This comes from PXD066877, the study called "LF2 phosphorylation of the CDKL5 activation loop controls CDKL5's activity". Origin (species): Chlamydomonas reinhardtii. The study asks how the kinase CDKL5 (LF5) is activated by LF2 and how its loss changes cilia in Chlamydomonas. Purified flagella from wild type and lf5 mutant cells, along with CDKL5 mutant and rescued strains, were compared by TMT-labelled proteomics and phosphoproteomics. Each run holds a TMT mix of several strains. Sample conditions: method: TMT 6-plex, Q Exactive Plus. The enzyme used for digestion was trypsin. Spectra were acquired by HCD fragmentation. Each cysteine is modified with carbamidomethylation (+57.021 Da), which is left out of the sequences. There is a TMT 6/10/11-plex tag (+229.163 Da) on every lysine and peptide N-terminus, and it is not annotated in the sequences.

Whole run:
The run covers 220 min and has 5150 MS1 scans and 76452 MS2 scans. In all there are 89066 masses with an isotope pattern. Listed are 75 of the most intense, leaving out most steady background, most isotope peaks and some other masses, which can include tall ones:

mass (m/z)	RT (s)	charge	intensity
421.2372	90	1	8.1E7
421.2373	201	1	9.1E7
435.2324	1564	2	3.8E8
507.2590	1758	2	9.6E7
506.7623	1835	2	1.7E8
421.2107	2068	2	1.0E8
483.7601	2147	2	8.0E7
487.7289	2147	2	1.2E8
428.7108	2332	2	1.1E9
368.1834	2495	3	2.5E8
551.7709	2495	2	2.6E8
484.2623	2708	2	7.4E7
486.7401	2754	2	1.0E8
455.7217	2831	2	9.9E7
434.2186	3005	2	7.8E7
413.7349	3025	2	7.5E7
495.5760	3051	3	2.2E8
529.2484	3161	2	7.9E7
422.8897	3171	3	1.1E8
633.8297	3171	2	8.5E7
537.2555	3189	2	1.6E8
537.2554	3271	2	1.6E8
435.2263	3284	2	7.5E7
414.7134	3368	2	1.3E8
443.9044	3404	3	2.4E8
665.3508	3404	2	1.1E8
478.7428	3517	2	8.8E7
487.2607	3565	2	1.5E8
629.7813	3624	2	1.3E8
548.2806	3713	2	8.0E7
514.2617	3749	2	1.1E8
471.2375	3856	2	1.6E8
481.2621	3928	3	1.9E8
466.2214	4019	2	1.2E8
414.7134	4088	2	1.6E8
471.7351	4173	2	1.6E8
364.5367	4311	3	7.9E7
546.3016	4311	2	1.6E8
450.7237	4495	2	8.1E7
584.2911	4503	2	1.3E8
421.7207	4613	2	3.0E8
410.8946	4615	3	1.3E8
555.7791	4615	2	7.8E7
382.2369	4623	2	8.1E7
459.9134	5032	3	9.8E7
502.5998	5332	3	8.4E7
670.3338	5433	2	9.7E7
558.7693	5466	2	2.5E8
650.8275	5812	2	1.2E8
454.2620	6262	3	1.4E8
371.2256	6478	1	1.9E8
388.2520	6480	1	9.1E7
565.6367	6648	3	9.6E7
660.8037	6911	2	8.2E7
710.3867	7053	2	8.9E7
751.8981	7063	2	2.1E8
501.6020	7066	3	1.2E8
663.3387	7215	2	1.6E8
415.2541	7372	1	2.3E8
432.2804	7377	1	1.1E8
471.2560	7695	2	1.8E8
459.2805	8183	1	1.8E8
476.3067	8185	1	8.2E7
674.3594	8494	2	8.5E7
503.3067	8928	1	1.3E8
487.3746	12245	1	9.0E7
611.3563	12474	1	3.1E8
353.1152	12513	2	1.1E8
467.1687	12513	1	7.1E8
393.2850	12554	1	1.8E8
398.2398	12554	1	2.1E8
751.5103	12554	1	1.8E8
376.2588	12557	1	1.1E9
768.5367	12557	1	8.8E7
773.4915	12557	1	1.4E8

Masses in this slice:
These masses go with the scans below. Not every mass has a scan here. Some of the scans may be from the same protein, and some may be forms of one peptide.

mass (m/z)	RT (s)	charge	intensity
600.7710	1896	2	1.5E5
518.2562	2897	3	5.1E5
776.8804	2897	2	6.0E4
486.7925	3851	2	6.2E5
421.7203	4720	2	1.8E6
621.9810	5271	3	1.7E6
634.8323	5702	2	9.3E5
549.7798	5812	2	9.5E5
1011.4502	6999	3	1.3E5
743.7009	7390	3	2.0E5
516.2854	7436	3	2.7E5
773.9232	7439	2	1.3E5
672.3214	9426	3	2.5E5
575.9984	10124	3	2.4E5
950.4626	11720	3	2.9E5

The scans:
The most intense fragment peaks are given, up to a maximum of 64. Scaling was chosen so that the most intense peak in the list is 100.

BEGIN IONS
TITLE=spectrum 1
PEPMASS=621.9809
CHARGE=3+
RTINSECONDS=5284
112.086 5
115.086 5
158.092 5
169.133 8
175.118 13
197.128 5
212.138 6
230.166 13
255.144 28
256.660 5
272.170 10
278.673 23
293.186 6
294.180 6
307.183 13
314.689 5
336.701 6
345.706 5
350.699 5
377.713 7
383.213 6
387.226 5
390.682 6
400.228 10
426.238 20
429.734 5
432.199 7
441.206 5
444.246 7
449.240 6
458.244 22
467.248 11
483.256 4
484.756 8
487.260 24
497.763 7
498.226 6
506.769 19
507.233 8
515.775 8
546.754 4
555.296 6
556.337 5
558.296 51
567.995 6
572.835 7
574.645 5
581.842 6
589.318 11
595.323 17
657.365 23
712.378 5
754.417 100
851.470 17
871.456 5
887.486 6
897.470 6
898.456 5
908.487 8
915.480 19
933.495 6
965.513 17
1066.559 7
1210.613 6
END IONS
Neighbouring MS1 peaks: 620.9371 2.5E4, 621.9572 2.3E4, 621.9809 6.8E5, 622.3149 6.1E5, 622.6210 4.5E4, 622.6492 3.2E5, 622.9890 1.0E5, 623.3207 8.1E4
Peak identities:
y_1 +R	175.118
y_2 +P	272.170
y_4 +GA	400.228
y_5 +S	487.260
y_6 +A	558.296
y_7 +V	657.365
y_8 +P	754.417
y_8++	377.713
y_9 +P	851.470
y_9++	426.238
y_10 +G	908.487
y_11 +G	965.513
y_11++	483.256
y_12 +T	1066.559
y_14 +GS	1210.613
b_8++	507.233
y_1-NH3	158.092
y_2-NH3	255.144
b_3-H3PO4	556.337
b_3-H3PO4++	278.673
b_4-H3PO4++	307.183
b_5-H3PO4++	350.699
b_5-H2O++	390.682
b_6-H2O++	441.206
b_7-H3PO4++	429.734
b_8-H3PO4	915.480
b_8-H3PO4++	458.244
b_8-H2O++	498.226
b_9-H3PO4++	506.769
b_9-H2O++	546.754
b_10-H3PO4++	555.296
b_14-H3PO4++	712.378
prec-H3PO4+++	589.318
internal PV-CO	169.133
internal PV	197.128
internal PPV	294.180
immonium R-NH3	112.086
Peptide: RTS[Phospho]GSTGGPPVASGAPR (likely, 80%) / RT[Phospho]SGSTGGPPVASGAPR (long shot, 15%)
The fragments leave the site open.
Source protein: Testis-expressed sequence 9 protein (CHLRE_05g235800v5, A0A2K3DSS2)

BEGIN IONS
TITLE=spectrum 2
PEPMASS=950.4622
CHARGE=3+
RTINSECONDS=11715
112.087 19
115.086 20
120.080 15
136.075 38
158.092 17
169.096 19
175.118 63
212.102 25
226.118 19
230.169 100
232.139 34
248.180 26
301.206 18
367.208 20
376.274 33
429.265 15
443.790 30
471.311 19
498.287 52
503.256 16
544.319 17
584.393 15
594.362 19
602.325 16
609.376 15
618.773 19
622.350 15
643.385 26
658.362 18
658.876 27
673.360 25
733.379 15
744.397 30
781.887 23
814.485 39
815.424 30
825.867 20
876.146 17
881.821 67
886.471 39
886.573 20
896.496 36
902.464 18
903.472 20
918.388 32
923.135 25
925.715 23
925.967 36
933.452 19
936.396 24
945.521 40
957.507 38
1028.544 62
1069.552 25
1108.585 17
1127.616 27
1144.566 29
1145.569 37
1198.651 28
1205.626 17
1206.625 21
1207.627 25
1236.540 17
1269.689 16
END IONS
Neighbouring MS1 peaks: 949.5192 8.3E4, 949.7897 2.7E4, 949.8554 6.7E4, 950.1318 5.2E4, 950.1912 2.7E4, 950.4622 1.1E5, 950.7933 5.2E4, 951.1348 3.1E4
Peak identities:
y_1 +R	175.118
y_2 +G	232.139
y_5 +AAE	503.256
y_6 +V	602.325
y_7 +A	673.360
y_8 +A	744.397
y_10 +AA	886.471
y_11 +A	957.507
y_12 +A	1028.544
y_13 +V	1127.616
y_14 +A	1198.651
y_15 +A	1269.689
b_1 +A	301.206
b_2 +Q	429.265
b_10	1236.540
y_1-NH3	158.092
b_3-H3PO4	498.287
b_7-H2O	936.396
immonium R-NH3	112.087
intact tag	230.169
Peptide: AQS[Phospho]PSSSPNASQQAAVAAAAAAVAAEGR isolated at M+1 (likely, 80%) / AQS[Phospho]PSSSPNASQQ[Deamidated]AAVAAAAAAVAAEGR (long shot, 5%) / AQS[Phospho]PSSSPNASQ[Deamidated]QAAVAAAAAAVAAEGR (long shot, 5%)
The extra dalton could be deamidation or an isotope peak.
Source protein: Uncharacterized protein (CHLRE_06g278950v5, A0A2K3DPL3)

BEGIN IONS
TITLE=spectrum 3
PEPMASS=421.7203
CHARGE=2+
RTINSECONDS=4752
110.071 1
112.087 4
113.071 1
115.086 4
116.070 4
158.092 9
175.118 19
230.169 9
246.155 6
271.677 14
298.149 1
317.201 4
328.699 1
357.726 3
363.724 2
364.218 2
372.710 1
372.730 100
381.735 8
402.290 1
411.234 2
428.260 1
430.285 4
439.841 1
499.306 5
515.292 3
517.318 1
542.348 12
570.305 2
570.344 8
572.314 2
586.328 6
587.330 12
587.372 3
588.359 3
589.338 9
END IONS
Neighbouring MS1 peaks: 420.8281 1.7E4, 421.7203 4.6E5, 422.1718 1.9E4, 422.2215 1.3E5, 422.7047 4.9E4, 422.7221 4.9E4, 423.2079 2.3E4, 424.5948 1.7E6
Peak identities: none
Peptide: no peptide assigned

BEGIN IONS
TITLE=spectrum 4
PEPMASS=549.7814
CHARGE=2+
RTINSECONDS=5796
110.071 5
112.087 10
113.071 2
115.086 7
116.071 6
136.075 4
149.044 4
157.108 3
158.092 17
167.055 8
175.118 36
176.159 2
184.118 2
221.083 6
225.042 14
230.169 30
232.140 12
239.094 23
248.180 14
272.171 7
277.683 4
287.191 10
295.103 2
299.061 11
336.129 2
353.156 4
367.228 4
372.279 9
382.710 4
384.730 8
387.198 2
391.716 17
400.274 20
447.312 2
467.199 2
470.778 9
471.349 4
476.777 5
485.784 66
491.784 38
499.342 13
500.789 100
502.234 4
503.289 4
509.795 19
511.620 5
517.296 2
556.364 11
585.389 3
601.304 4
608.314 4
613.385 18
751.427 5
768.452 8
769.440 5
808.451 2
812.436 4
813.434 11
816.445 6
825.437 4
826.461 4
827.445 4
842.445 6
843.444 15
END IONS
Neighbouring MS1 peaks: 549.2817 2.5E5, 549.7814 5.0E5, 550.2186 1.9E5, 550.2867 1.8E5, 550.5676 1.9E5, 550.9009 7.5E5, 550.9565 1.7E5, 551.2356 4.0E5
Peak identities:
y_1 +R	175.118
y_2 +G	232.140
b_1 +G	287.191
b_2 +L	400.274
b_3 +V	499.342
b_4 +G	556.364
b_5 +G	613.385
y_1-H2O	157.108
y_1-NH3	158.092
y_6-H3PO4	502.234
y_7-H3PO4	601.304
b_7-H3PO4	769.440
b_8-H3PO4	826.461
a_2	372.279
a_3	471.349
a_5	585.389
prec-H3PO4++	500.789
immonium R-NH3	112.087
intact tag	230.169
Peptide: GLVGGSS[Phospho]GR (likely, 75%) / GLVGGS[Phospho]SGR (long shot, 25%)
The fragments leave the site open.
Source protein: Protein kinase domain-containing protein (CHLRE_06g251050v5, A0A2K3DLY4)

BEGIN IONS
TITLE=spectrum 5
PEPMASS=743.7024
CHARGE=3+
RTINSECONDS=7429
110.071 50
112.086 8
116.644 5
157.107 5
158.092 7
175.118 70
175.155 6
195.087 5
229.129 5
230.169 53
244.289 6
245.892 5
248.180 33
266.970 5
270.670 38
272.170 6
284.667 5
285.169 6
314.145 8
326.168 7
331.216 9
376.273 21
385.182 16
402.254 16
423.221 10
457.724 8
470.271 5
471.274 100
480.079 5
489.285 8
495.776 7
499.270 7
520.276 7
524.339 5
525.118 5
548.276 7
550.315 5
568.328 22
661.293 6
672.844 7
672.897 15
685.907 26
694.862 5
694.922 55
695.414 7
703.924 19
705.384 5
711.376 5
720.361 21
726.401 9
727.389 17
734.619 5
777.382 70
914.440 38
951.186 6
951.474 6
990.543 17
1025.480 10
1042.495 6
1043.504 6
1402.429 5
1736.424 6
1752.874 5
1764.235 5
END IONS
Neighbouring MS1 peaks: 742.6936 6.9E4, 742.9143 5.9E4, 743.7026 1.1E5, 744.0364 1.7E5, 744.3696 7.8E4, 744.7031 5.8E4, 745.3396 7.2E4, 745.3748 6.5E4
Peak identities:
y_1 +R	175.118
y_5	548.276
y_7 +AT	720.361
y_8 +G	777.382
y_9 +H	914.440
y_9++	457.724
y_10 +Q	1042.495
b_1 +T	331.216
b_2 +A	402.254
y_1-H2O	157.107
y_1-NH3	158.092
y_10-NH3	1025.480
b_3-H3PO4	471.274
b_4-H3PO4	568.328
b_8-H3PO4	990.543
internal HG	195.087
internal PLD	326.168
internal PPLD	423.221
internal PPPLD	520.276
immonium H	110.071
immonium R-NH3	112.086
intact tag	230.169
y_10 isotope	1043.504
Peptide: TAS[Phospho]PPPLDVQHGATGSTQR (near certain, 99%)
Source protein: Uncharacterized protein (CHLRE_06g278950v5, A0A2K3DPL3)

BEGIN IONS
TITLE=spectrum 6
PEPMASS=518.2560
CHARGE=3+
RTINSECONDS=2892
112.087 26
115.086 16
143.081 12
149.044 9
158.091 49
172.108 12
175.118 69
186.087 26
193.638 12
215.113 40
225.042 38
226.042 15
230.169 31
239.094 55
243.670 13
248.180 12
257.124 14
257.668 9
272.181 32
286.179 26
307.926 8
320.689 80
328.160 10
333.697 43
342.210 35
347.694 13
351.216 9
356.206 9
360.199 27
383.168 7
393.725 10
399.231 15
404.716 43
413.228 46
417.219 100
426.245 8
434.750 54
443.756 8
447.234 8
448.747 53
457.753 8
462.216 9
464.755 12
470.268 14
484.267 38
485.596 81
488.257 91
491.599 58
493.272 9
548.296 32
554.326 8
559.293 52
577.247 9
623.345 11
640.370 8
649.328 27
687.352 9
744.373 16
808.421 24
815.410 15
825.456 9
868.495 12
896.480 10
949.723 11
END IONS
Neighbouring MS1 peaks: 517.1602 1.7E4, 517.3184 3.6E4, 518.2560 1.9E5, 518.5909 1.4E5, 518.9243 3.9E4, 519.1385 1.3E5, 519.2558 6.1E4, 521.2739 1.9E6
Peak identities:
y_1 +R	175.118
y_4 +GAG	360.199
y_5 +G	417.219
y_6 +A	488.257
y_7 +A	559.293
y_9 +GA	687.352
y_10 +G	744.373
y_11 +A	815.410
b_1++ +R	193.638
b_2++ +Q	257.668
b_3++ +G	286.179
b_7++	462.216
y_1-NH3	158.091
y_2-NH3	215.113
b_3-NH3	554.326
b_4-H3PO4	640.370
b_4-H3PO4++	320.689
b_5-H3PO4++	356.206
b_7-H3PO4	825.456
b_7-H3PO4++	413.228
b_8-H3PO4	896.480
b_8-H3PO4++	448.747
b_9-H3PO4++	484.267
b_11-H3PO4++	548.296
prec-H3PO4+++	485.596
internal AA-CO	115.086
internal AA	143.081
internal QG	186.087
internal AGGA	257.124
immonium R-NH3	112.087
intact tag	230.169
Peptide: RQGS[Phospho]AGGAAAGGAGR (near certain, 99%)
Source protein: Polycystin cation channel PKD1/PKD2 domain-containing protein (CHLRE_13g569550v5, A0A2K3CZJ6)

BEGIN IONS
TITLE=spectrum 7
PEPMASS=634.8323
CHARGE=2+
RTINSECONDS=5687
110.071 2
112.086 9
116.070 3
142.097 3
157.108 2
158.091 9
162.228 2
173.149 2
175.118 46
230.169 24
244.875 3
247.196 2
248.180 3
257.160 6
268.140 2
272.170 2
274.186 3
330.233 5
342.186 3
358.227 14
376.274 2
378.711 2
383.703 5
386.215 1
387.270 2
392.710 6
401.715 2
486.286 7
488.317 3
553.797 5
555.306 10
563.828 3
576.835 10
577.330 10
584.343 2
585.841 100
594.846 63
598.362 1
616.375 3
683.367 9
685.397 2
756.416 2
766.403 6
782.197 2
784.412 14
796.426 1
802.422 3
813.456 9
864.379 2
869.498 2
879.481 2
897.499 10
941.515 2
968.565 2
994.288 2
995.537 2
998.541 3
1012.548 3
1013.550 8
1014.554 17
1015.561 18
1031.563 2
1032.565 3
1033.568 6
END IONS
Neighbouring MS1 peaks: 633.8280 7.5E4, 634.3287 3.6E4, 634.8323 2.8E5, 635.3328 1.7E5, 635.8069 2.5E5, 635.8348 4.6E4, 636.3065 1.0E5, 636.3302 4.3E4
Peak identities:
y_1 +R	175.118
y_2 +V	274.186
y_3 +L	387.270
y_4 +T	488.317
y_5 +Q	616.375
b_1 +Q	358.227
b_2 +Q	486.286
y_1-H2O	157.108
y_1-NH3	158.091
y_2-NH3	257.160
y_5-H2O	598.362
y_6-H3PO4	685.397
y_7-H3PO4	813.456
b_3-H3PO4	555.306
b_4-H3PO4	683.367
b_5-H3PO4	784.412
b_5-H2O	864.379
b_6-H3PO4	897.499
a_1	330.233
prec-H3PO4++	585.841
immonium R-NH3	112.086
intact tag	230.169
Peptide: QQS[Phospho]QTLVR (near certain, 99%)
Source protein: Protein kinase domain-containing protein (CHLRE_09g402478v5, A0A2K3DF38)

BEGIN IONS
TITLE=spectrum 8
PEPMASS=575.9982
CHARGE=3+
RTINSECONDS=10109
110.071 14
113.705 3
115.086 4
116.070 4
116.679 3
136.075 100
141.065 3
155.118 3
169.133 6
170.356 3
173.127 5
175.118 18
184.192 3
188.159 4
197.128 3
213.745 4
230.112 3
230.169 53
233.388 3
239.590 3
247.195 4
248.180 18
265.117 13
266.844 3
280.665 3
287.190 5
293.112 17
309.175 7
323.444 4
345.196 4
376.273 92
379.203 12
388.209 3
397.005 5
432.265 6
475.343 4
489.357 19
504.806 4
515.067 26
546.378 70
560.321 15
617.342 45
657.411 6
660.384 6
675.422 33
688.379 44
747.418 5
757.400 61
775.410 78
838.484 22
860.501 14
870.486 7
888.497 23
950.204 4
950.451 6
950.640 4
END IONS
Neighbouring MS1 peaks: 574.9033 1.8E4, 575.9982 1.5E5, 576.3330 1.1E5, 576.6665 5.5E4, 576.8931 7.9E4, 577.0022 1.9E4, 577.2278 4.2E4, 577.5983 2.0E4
Peak identities:
y_1 +K	376.273
y_2 +L	489.357
y_3 +G	546.378
y_4 +E	675.422
y_5 +Y	838.484
b_2 +TT	432.265
b_3 +Q	560.321
b_4 +G	617.342
b_5 +A	688.379
b_6 +S	775.410
b_7 +I	888.497
y_4-H2O	657.411
b_6-H2O	757.400
b_7-H2O	870.486
a_5	660.384
a_6	747.418
a_7	860.501
internal TQ	230.112
internal YE-CO	265.117
internal YE	293.112
immonium Y	136.075
intact tag	230.169
Peptide: TTQGASIYEGLK (near certain, 99%)
Source protein: Flagellar radial spoke protein 6 (RSP6, Q01657)

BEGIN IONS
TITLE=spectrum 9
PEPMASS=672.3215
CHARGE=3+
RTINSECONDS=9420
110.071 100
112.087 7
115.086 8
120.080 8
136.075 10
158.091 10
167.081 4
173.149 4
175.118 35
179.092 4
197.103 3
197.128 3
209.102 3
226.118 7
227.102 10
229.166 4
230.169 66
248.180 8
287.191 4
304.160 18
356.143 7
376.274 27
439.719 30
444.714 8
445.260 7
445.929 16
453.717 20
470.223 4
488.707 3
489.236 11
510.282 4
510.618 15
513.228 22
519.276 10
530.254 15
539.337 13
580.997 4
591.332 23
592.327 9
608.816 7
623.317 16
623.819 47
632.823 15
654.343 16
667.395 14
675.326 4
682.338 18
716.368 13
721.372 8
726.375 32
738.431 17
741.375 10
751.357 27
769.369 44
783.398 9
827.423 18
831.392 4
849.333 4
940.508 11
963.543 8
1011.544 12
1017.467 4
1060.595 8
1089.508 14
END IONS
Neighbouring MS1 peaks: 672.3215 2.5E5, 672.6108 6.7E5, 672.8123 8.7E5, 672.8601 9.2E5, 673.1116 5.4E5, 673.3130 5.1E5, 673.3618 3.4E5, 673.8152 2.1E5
Peak identities:
y_1 +R	175.118
y_2 +E	304.160
y_4 +PE	530.254
y_6 +PV	726.375
y_7 +T	827.423
y_8 +I	940.508
y_9 +A	1011.544
b_1 +G	287.191
y_1-NH3	158.091
y_4-NH3	513.228
b_3-H3PO4	519.276
b_4-H3PO4	682.338
b_5-H3PO4	769.369
b_5-H2O	849.333
b_6-H3PO4++	453.717
b_7-H3PO4++	489.236
internal PV	197.128
internal HA	209.102
internal PE	227.102
internal PEE	356.143
immonium H	110.071
immonium R-NH3	112.087
immonium Y	136.075
intact tag	230.169
Peptide: GYS[Phospho]YSHAITPVPEER (very likely, 90%) / GYSYS[Phospho]HAITPVPEER (long shot, 5%)
The fragments leave the site open.
Source protein: Polycystin cation channel PKD1/PKD2 domain-containing protein (CHLRE_13g569550v5, A0A2K3CZJ6)

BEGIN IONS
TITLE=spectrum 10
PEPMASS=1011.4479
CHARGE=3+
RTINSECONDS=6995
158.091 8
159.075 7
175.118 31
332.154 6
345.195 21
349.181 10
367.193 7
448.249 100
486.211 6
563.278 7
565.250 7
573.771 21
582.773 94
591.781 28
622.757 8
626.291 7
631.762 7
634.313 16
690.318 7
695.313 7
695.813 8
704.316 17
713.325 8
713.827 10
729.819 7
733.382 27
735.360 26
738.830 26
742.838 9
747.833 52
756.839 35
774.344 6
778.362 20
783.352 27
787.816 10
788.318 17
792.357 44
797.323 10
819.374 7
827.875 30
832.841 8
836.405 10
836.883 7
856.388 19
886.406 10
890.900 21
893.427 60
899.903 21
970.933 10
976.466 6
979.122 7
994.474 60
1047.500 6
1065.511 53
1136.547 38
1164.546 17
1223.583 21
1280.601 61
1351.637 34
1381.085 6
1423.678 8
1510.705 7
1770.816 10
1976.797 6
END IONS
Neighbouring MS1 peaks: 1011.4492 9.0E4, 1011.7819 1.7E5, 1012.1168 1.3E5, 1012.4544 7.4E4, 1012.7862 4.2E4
Peak identities:
y_1 +R	175.118
y_3 +SS	349.181
y_4 +V	448.249
y_5 +D	563.278
y_6 +A	634.313
y_7 +T	735.360
y_8 +T	836.405
y_9 +G	893.427
y_10 +T	994.474
y_11 +A	1065.511
y_12 +A	1136.547
y_13 +S	1223.583
y_14 +G	1280.601
y_15 +A	1351.637
y_20	1770.816
b_1 +D	345.195
b_9++	631.762
y_1-NH3	158.091
y_3-NH3	332.154
y_8-NH3	819.374
y_10-H2O	976.466
y_11-H2O	1047.500
b_4-H3PO4	733.382
b_4-H3PO4++	367.193
b_6-H2O++	486.211
b_8-H2O++	565.250
b_9-H3PO4	1164.546
b_9-H3PO4++	582.773
b_9-H2O++	622.757
b_10-H3PO4++	626.291
b_12-H3PO4++	713.325
b_13-H3PO4++	756.839
b_14-H3PO4++	792.357
b_15-H3PO4++	827.875
b_16-H3PO4++	856.388
b_17-H3PO4++	899.903
b_19-H3PO4++	970.933
internal GT	159.075
b_12-H3PO4++ isotope	713.827
Peptide: DRYS[Phospho]GTGTDSSSSAAGSAATGTTADVSSR (very likely, 85%) / DRYSGT[Phospho]GTDSSSSAAGSAATGTTADVSSR (long shot, 5%)
The fragments leave the site open.
Source protein: Protein kinase domain-containing protein (CHLRE_09g402478v5, A0A2K3DF38)

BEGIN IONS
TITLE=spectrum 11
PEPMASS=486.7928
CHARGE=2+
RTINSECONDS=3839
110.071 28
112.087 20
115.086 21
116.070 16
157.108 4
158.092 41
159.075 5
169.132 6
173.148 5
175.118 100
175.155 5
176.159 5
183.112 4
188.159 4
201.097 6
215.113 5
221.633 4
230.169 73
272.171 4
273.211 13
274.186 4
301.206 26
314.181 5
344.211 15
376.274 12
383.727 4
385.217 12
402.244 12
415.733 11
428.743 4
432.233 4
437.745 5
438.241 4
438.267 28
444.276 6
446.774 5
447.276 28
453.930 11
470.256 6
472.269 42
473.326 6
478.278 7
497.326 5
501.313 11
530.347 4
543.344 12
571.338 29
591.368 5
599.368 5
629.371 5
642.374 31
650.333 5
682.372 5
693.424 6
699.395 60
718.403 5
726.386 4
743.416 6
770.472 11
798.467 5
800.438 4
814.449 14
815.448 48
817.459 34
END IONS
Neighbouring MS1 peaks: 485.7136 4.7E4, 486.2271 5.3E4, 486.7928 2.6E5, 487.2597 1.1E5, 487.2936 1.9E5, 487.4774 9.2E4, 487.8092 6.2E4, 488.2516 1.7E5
Peak identities:
y_1 +R	175.118
y_2 +V	274.186
y_4 +AG	402.244
y_5 +V	501.313
y_6 +Q	629.371
b_1 +N	344.211
b_2 +Q	472.269
b_3 +V	571.338
b_4 +A	642.374
b_5 +G	699.395
b_6 +V	798.467
y_1-H2O	157.108
y_1-NH3	158.092
y_3-NH3	314.181
y_4-NH3	385.217
b_5-NH3	682.372
a_2	444.276
a_3	543.344
a_6	770.472
prec-NH3++	478.278
immonium R-NH3	112.087
intact tag	230.169
Peptide: NQVAGVR (near certain, 99%)
Source protein: Flagellar radial spoke protein 6 (RSP6, Q01657)

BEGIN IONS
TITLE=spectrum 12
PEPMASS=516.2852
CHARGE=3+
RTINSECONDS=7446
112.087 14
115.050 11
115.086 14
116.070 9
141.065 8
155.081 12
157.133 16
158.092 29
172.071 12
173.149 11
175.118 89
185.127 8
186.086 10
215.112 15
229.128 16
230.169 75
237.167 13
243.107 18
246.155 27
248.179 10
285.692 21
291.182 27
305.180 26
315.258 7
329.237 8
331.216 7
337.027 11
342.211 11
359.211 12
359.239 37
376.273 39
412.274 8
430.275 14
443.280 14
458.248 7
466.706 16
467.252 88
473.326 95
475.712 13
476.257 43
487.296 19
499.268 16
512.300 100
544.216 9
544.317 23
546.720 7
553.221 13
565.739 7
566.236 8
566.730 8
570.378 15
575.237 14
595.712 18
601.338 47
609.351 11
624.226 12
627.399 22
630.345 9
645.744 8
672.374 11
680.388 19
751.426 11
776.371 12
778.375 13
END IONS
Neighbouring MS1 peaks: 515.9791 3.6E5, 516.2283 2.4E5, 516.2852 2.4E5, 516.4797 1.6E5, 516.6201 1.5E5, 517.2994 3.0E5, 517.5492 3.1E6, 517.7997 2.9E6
Peak identities:
y_1 +K	376.273
y_2 +P	473.326
y_2++	237.167
y_3 +P	570.378
y_3++	285.692
y_4 +G	627.399
b_1 +V	329.237
b_2 +N	443.280
b_3-H3PO4	512.300
b_4-H3PO4	609.351
b_5-H3PO4	680.388
b_6-H3PO4	751.426
intact tag	230.169
Peptide: VNS[Phospho]PAAAGPPK (near certain, 99%)
Source protein: Polycystin cation channel PKD1/PKD2 domain-containing protein (CHLRE_13g569550v5, A0A2K3CZJ6)

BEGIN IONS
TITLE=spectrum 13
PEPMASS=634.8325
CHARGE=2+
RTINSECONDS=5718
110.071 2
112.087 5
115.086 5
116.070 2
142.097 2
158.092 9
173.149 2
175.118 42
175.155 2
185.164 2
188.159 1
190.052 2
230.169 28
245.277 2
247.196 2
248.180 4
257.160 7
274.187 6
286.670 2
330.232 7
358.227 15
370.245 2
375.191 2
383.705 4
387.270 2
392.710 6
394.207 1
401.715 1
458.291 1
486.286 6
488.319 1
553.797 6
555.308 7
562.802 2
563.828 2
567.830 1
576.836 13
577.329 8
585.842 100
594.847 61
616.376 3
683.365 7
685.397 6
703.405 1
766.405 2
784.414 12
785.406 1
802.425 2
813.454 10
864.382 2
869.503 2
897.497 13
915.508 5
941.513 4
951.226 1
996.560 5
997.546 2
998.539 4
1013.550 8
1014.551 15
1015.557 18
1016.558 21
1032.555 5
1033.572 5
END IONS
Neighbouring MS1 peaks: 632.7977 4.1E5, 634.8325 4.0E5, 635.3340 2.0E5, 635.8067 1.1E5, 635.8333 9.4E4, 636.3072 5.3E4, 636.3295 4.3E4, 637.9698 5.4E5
The same precursor as scan 7. Recurring here: that scan's b_1, b_2, y_1, y_2, y_3, y_4 and y_5.
Peak identities:
y_1 +R	175.118
y_2 +V	274.187
y_3 +L	387.270
y_4 +T	488.319
y_5 +Q	616.376
b_1 +Q	358.227
b_2 +Q	486.286
y_1-NH3	158.092
y_2-NH3	257.160
y_3-NH3	370.245
y_6-H3PO4	685.397
y_7-H3PO4	813.454
b_3-H3PO4	555.308
b_4-H3PO4	683.365
b_5-H3PO4	784.414
b_5-H2O	864.382
b_6-H3PO4	897.497
b_7-H3PO4	996.560
a_1	330.232
a_2	458.291
prec-H3PO4++	585.842
immonium R-NH3	112.087
intact tag	230.169
Peptide: QQS[Phospho]QTLVR (near certain, 99%)
Source protein: Protein kinase domain-containing protein (CHLRE_09g402478v5, A0A2K3DF38)

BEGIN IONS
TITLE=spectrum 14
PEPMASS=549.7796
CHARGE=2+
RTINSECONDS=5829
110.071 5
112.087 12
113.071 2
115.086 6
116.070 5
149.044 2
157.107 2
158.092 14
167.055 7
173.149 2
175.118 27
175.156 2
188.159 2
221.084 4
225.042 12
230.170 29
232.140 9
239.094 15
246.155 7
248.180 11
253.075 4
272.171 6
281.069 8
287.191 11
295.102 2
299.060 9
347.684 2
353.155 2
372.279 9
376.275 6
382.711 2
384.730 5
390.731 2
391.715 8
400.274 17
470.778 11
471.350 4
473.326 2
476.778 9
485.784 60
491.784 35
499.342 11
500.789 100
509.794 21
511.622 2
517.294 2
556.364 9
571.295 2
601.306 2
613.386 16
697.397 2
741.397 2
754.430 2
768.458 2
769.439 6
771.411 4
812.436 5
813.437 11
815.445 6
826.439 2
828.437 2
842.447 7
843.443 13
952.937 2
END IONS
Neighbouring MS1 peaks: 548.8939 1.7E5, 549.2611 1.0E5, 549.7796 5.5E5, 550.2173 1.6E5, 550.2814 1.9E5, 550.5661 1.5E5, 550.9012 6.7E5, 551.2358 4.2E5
Peak identities:
y_1 +R	175.118
y_2 +G	232.140
b_1 +G	287.191
b_2 +L	400.274
b_3 +V	499.342
b_4 +G	556.364
b_5 +G	613.386
y_1-H2O	157.107
y_1-NH3	158.092
y_7-H3PO4	601.306
b_7-H3PO4	769.439
a_2	372.279
a_3	471.350
prec-H3PO4++	500.789
immonium R-NH3	112.087
intact tag	230.170
Peptide: GLVGGSS[Phospho]GR (likely, 75%) / GLVGGS[Phospho]SGR (long shot, 25%)
The fragments leave the site open.
Source protein: Protein kinase domain-containing protein (CHLRE_06g251050v5, A0A2K3DLY4)

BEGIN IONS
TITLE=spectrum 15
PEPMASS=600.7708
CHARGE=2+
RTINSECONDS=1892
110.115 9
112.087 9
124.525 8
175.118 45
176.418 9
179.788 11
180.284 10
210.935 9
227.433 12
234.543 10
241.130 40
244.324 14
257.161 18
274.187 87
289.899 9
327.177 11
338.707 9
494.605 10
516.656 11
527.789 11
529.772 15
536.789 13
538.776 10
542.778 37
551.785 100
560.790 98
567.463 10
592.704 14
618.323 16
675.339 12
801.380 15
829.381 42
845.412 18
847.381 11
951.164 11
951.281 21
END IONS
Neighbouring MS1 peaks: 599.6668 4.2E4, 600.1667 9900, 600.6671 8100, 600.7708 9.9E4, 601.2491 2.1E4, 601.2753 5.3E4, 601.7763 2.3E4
Peak identities: none
Peptide: no reliable match

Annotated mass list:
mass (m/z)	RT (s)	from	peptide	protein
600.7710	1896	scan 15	unassigned	-
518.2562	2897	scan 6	RQGS[Phospho]AGGAAAGGAGR	Polycystin cation channel PKD1/PKD2 domain-containing protein (A0A2K3CZJ6)
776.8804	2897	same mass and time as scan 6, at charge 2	RQGS[Phospho]AGGAAAGGAGR	Polycystin cation channel PKD1/PKD2 domain-containing protein (A0A2K3CZJ6)
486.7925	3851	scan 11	NQVAGVR	RSP6
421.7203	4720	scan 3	unassigned	-
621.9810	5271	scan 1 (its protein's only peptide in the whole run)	RTS[Phospho]GSTGGPPVASGAPR (site uncertain)	Testis-expressed sequence 9 protein (A0A2K3DSS2) (rests on one peptide)
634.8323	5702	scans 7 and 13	QQS[Phospho]QTLVR	Protein kinase domain-containing protein (A0A2K3DF38)
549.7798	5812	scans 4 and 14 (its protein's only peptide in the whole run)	GLVGGSS[Phospho]GR (site uncertain)	Protein kinase domain-containing protein (A0A2K3DLY4) (rests on one peptide)
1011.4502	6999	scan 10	DRYS[Phospho]GTGTDSSSSAAGSAATGTTADVSSR (site uncertain)	Protein kinase domain-containing protein (A0A2K3DF38)
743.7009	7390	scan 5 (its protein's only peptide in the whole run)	TAS[Phospho]PPPLDVQHGATGSTQR	Uncharacterized protein (A0A2K3DPL3) (rests on one peptide)
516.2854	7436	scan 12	VNS[Phospho]PAAAGPPK	Polycystin cation channel PKD1/PKD2 domain-containing protein (A0A2K3CZJ6)
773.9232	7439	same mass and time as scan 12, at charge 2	VNS[Phospho]PAAAGPPK	Polycystin cation channel PKD1/PKD2 domain-containing protein (A0A2K3CZJ6)
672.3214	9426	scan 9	GYS[Phospho]YSHAITPVPEER (site uncertain)	Polycystin cation channel PKD1/PKD2 domain-containing protein (A0A2K3CZJ6)
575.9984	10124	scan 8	TTQGASIYEGLK	RSP6
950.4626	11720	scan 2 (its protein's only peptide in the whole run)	AQS[Phospho]PSSSPNASQQAAVAAAAAAVAAEGR isolated at M+1 (uncertain)	Uncharacterized protein (A0A2K3DPL3) (rests on one peptide)

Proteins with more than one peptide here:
- Scans 2 and 5: 2 peptides of Uncharacterized protein (CHLRE_06g278950v5, A0A2K3DPL3). These scans cover residues 210-228 and 828-855 of its 936 residues.
- Scans 6, 9 and 12: 3 peptides of Polycystin cation channel PKD1/PKD2 domain-containing protein (CHLRE_13g569550v5, A0A2K3CZJ6). These scans cover residues 3875-3885, 4247-4261 and 4354-4368 of its 4408 residues.
- Scans 7, 10 and 13: 2 peptides of Protein kinase domain-containing protein (CHLRE_09g402478v5, A0A2K3DF38). These scans cover residues 431-459 and 1238-1245 of its 1480 residues.
- Scans 8 and 11: 2 peptides of Flagellar radial spoke protein 6 (RSP6, Q01657). These scans cover residues 17-28 and 378-384 of its 459 residues.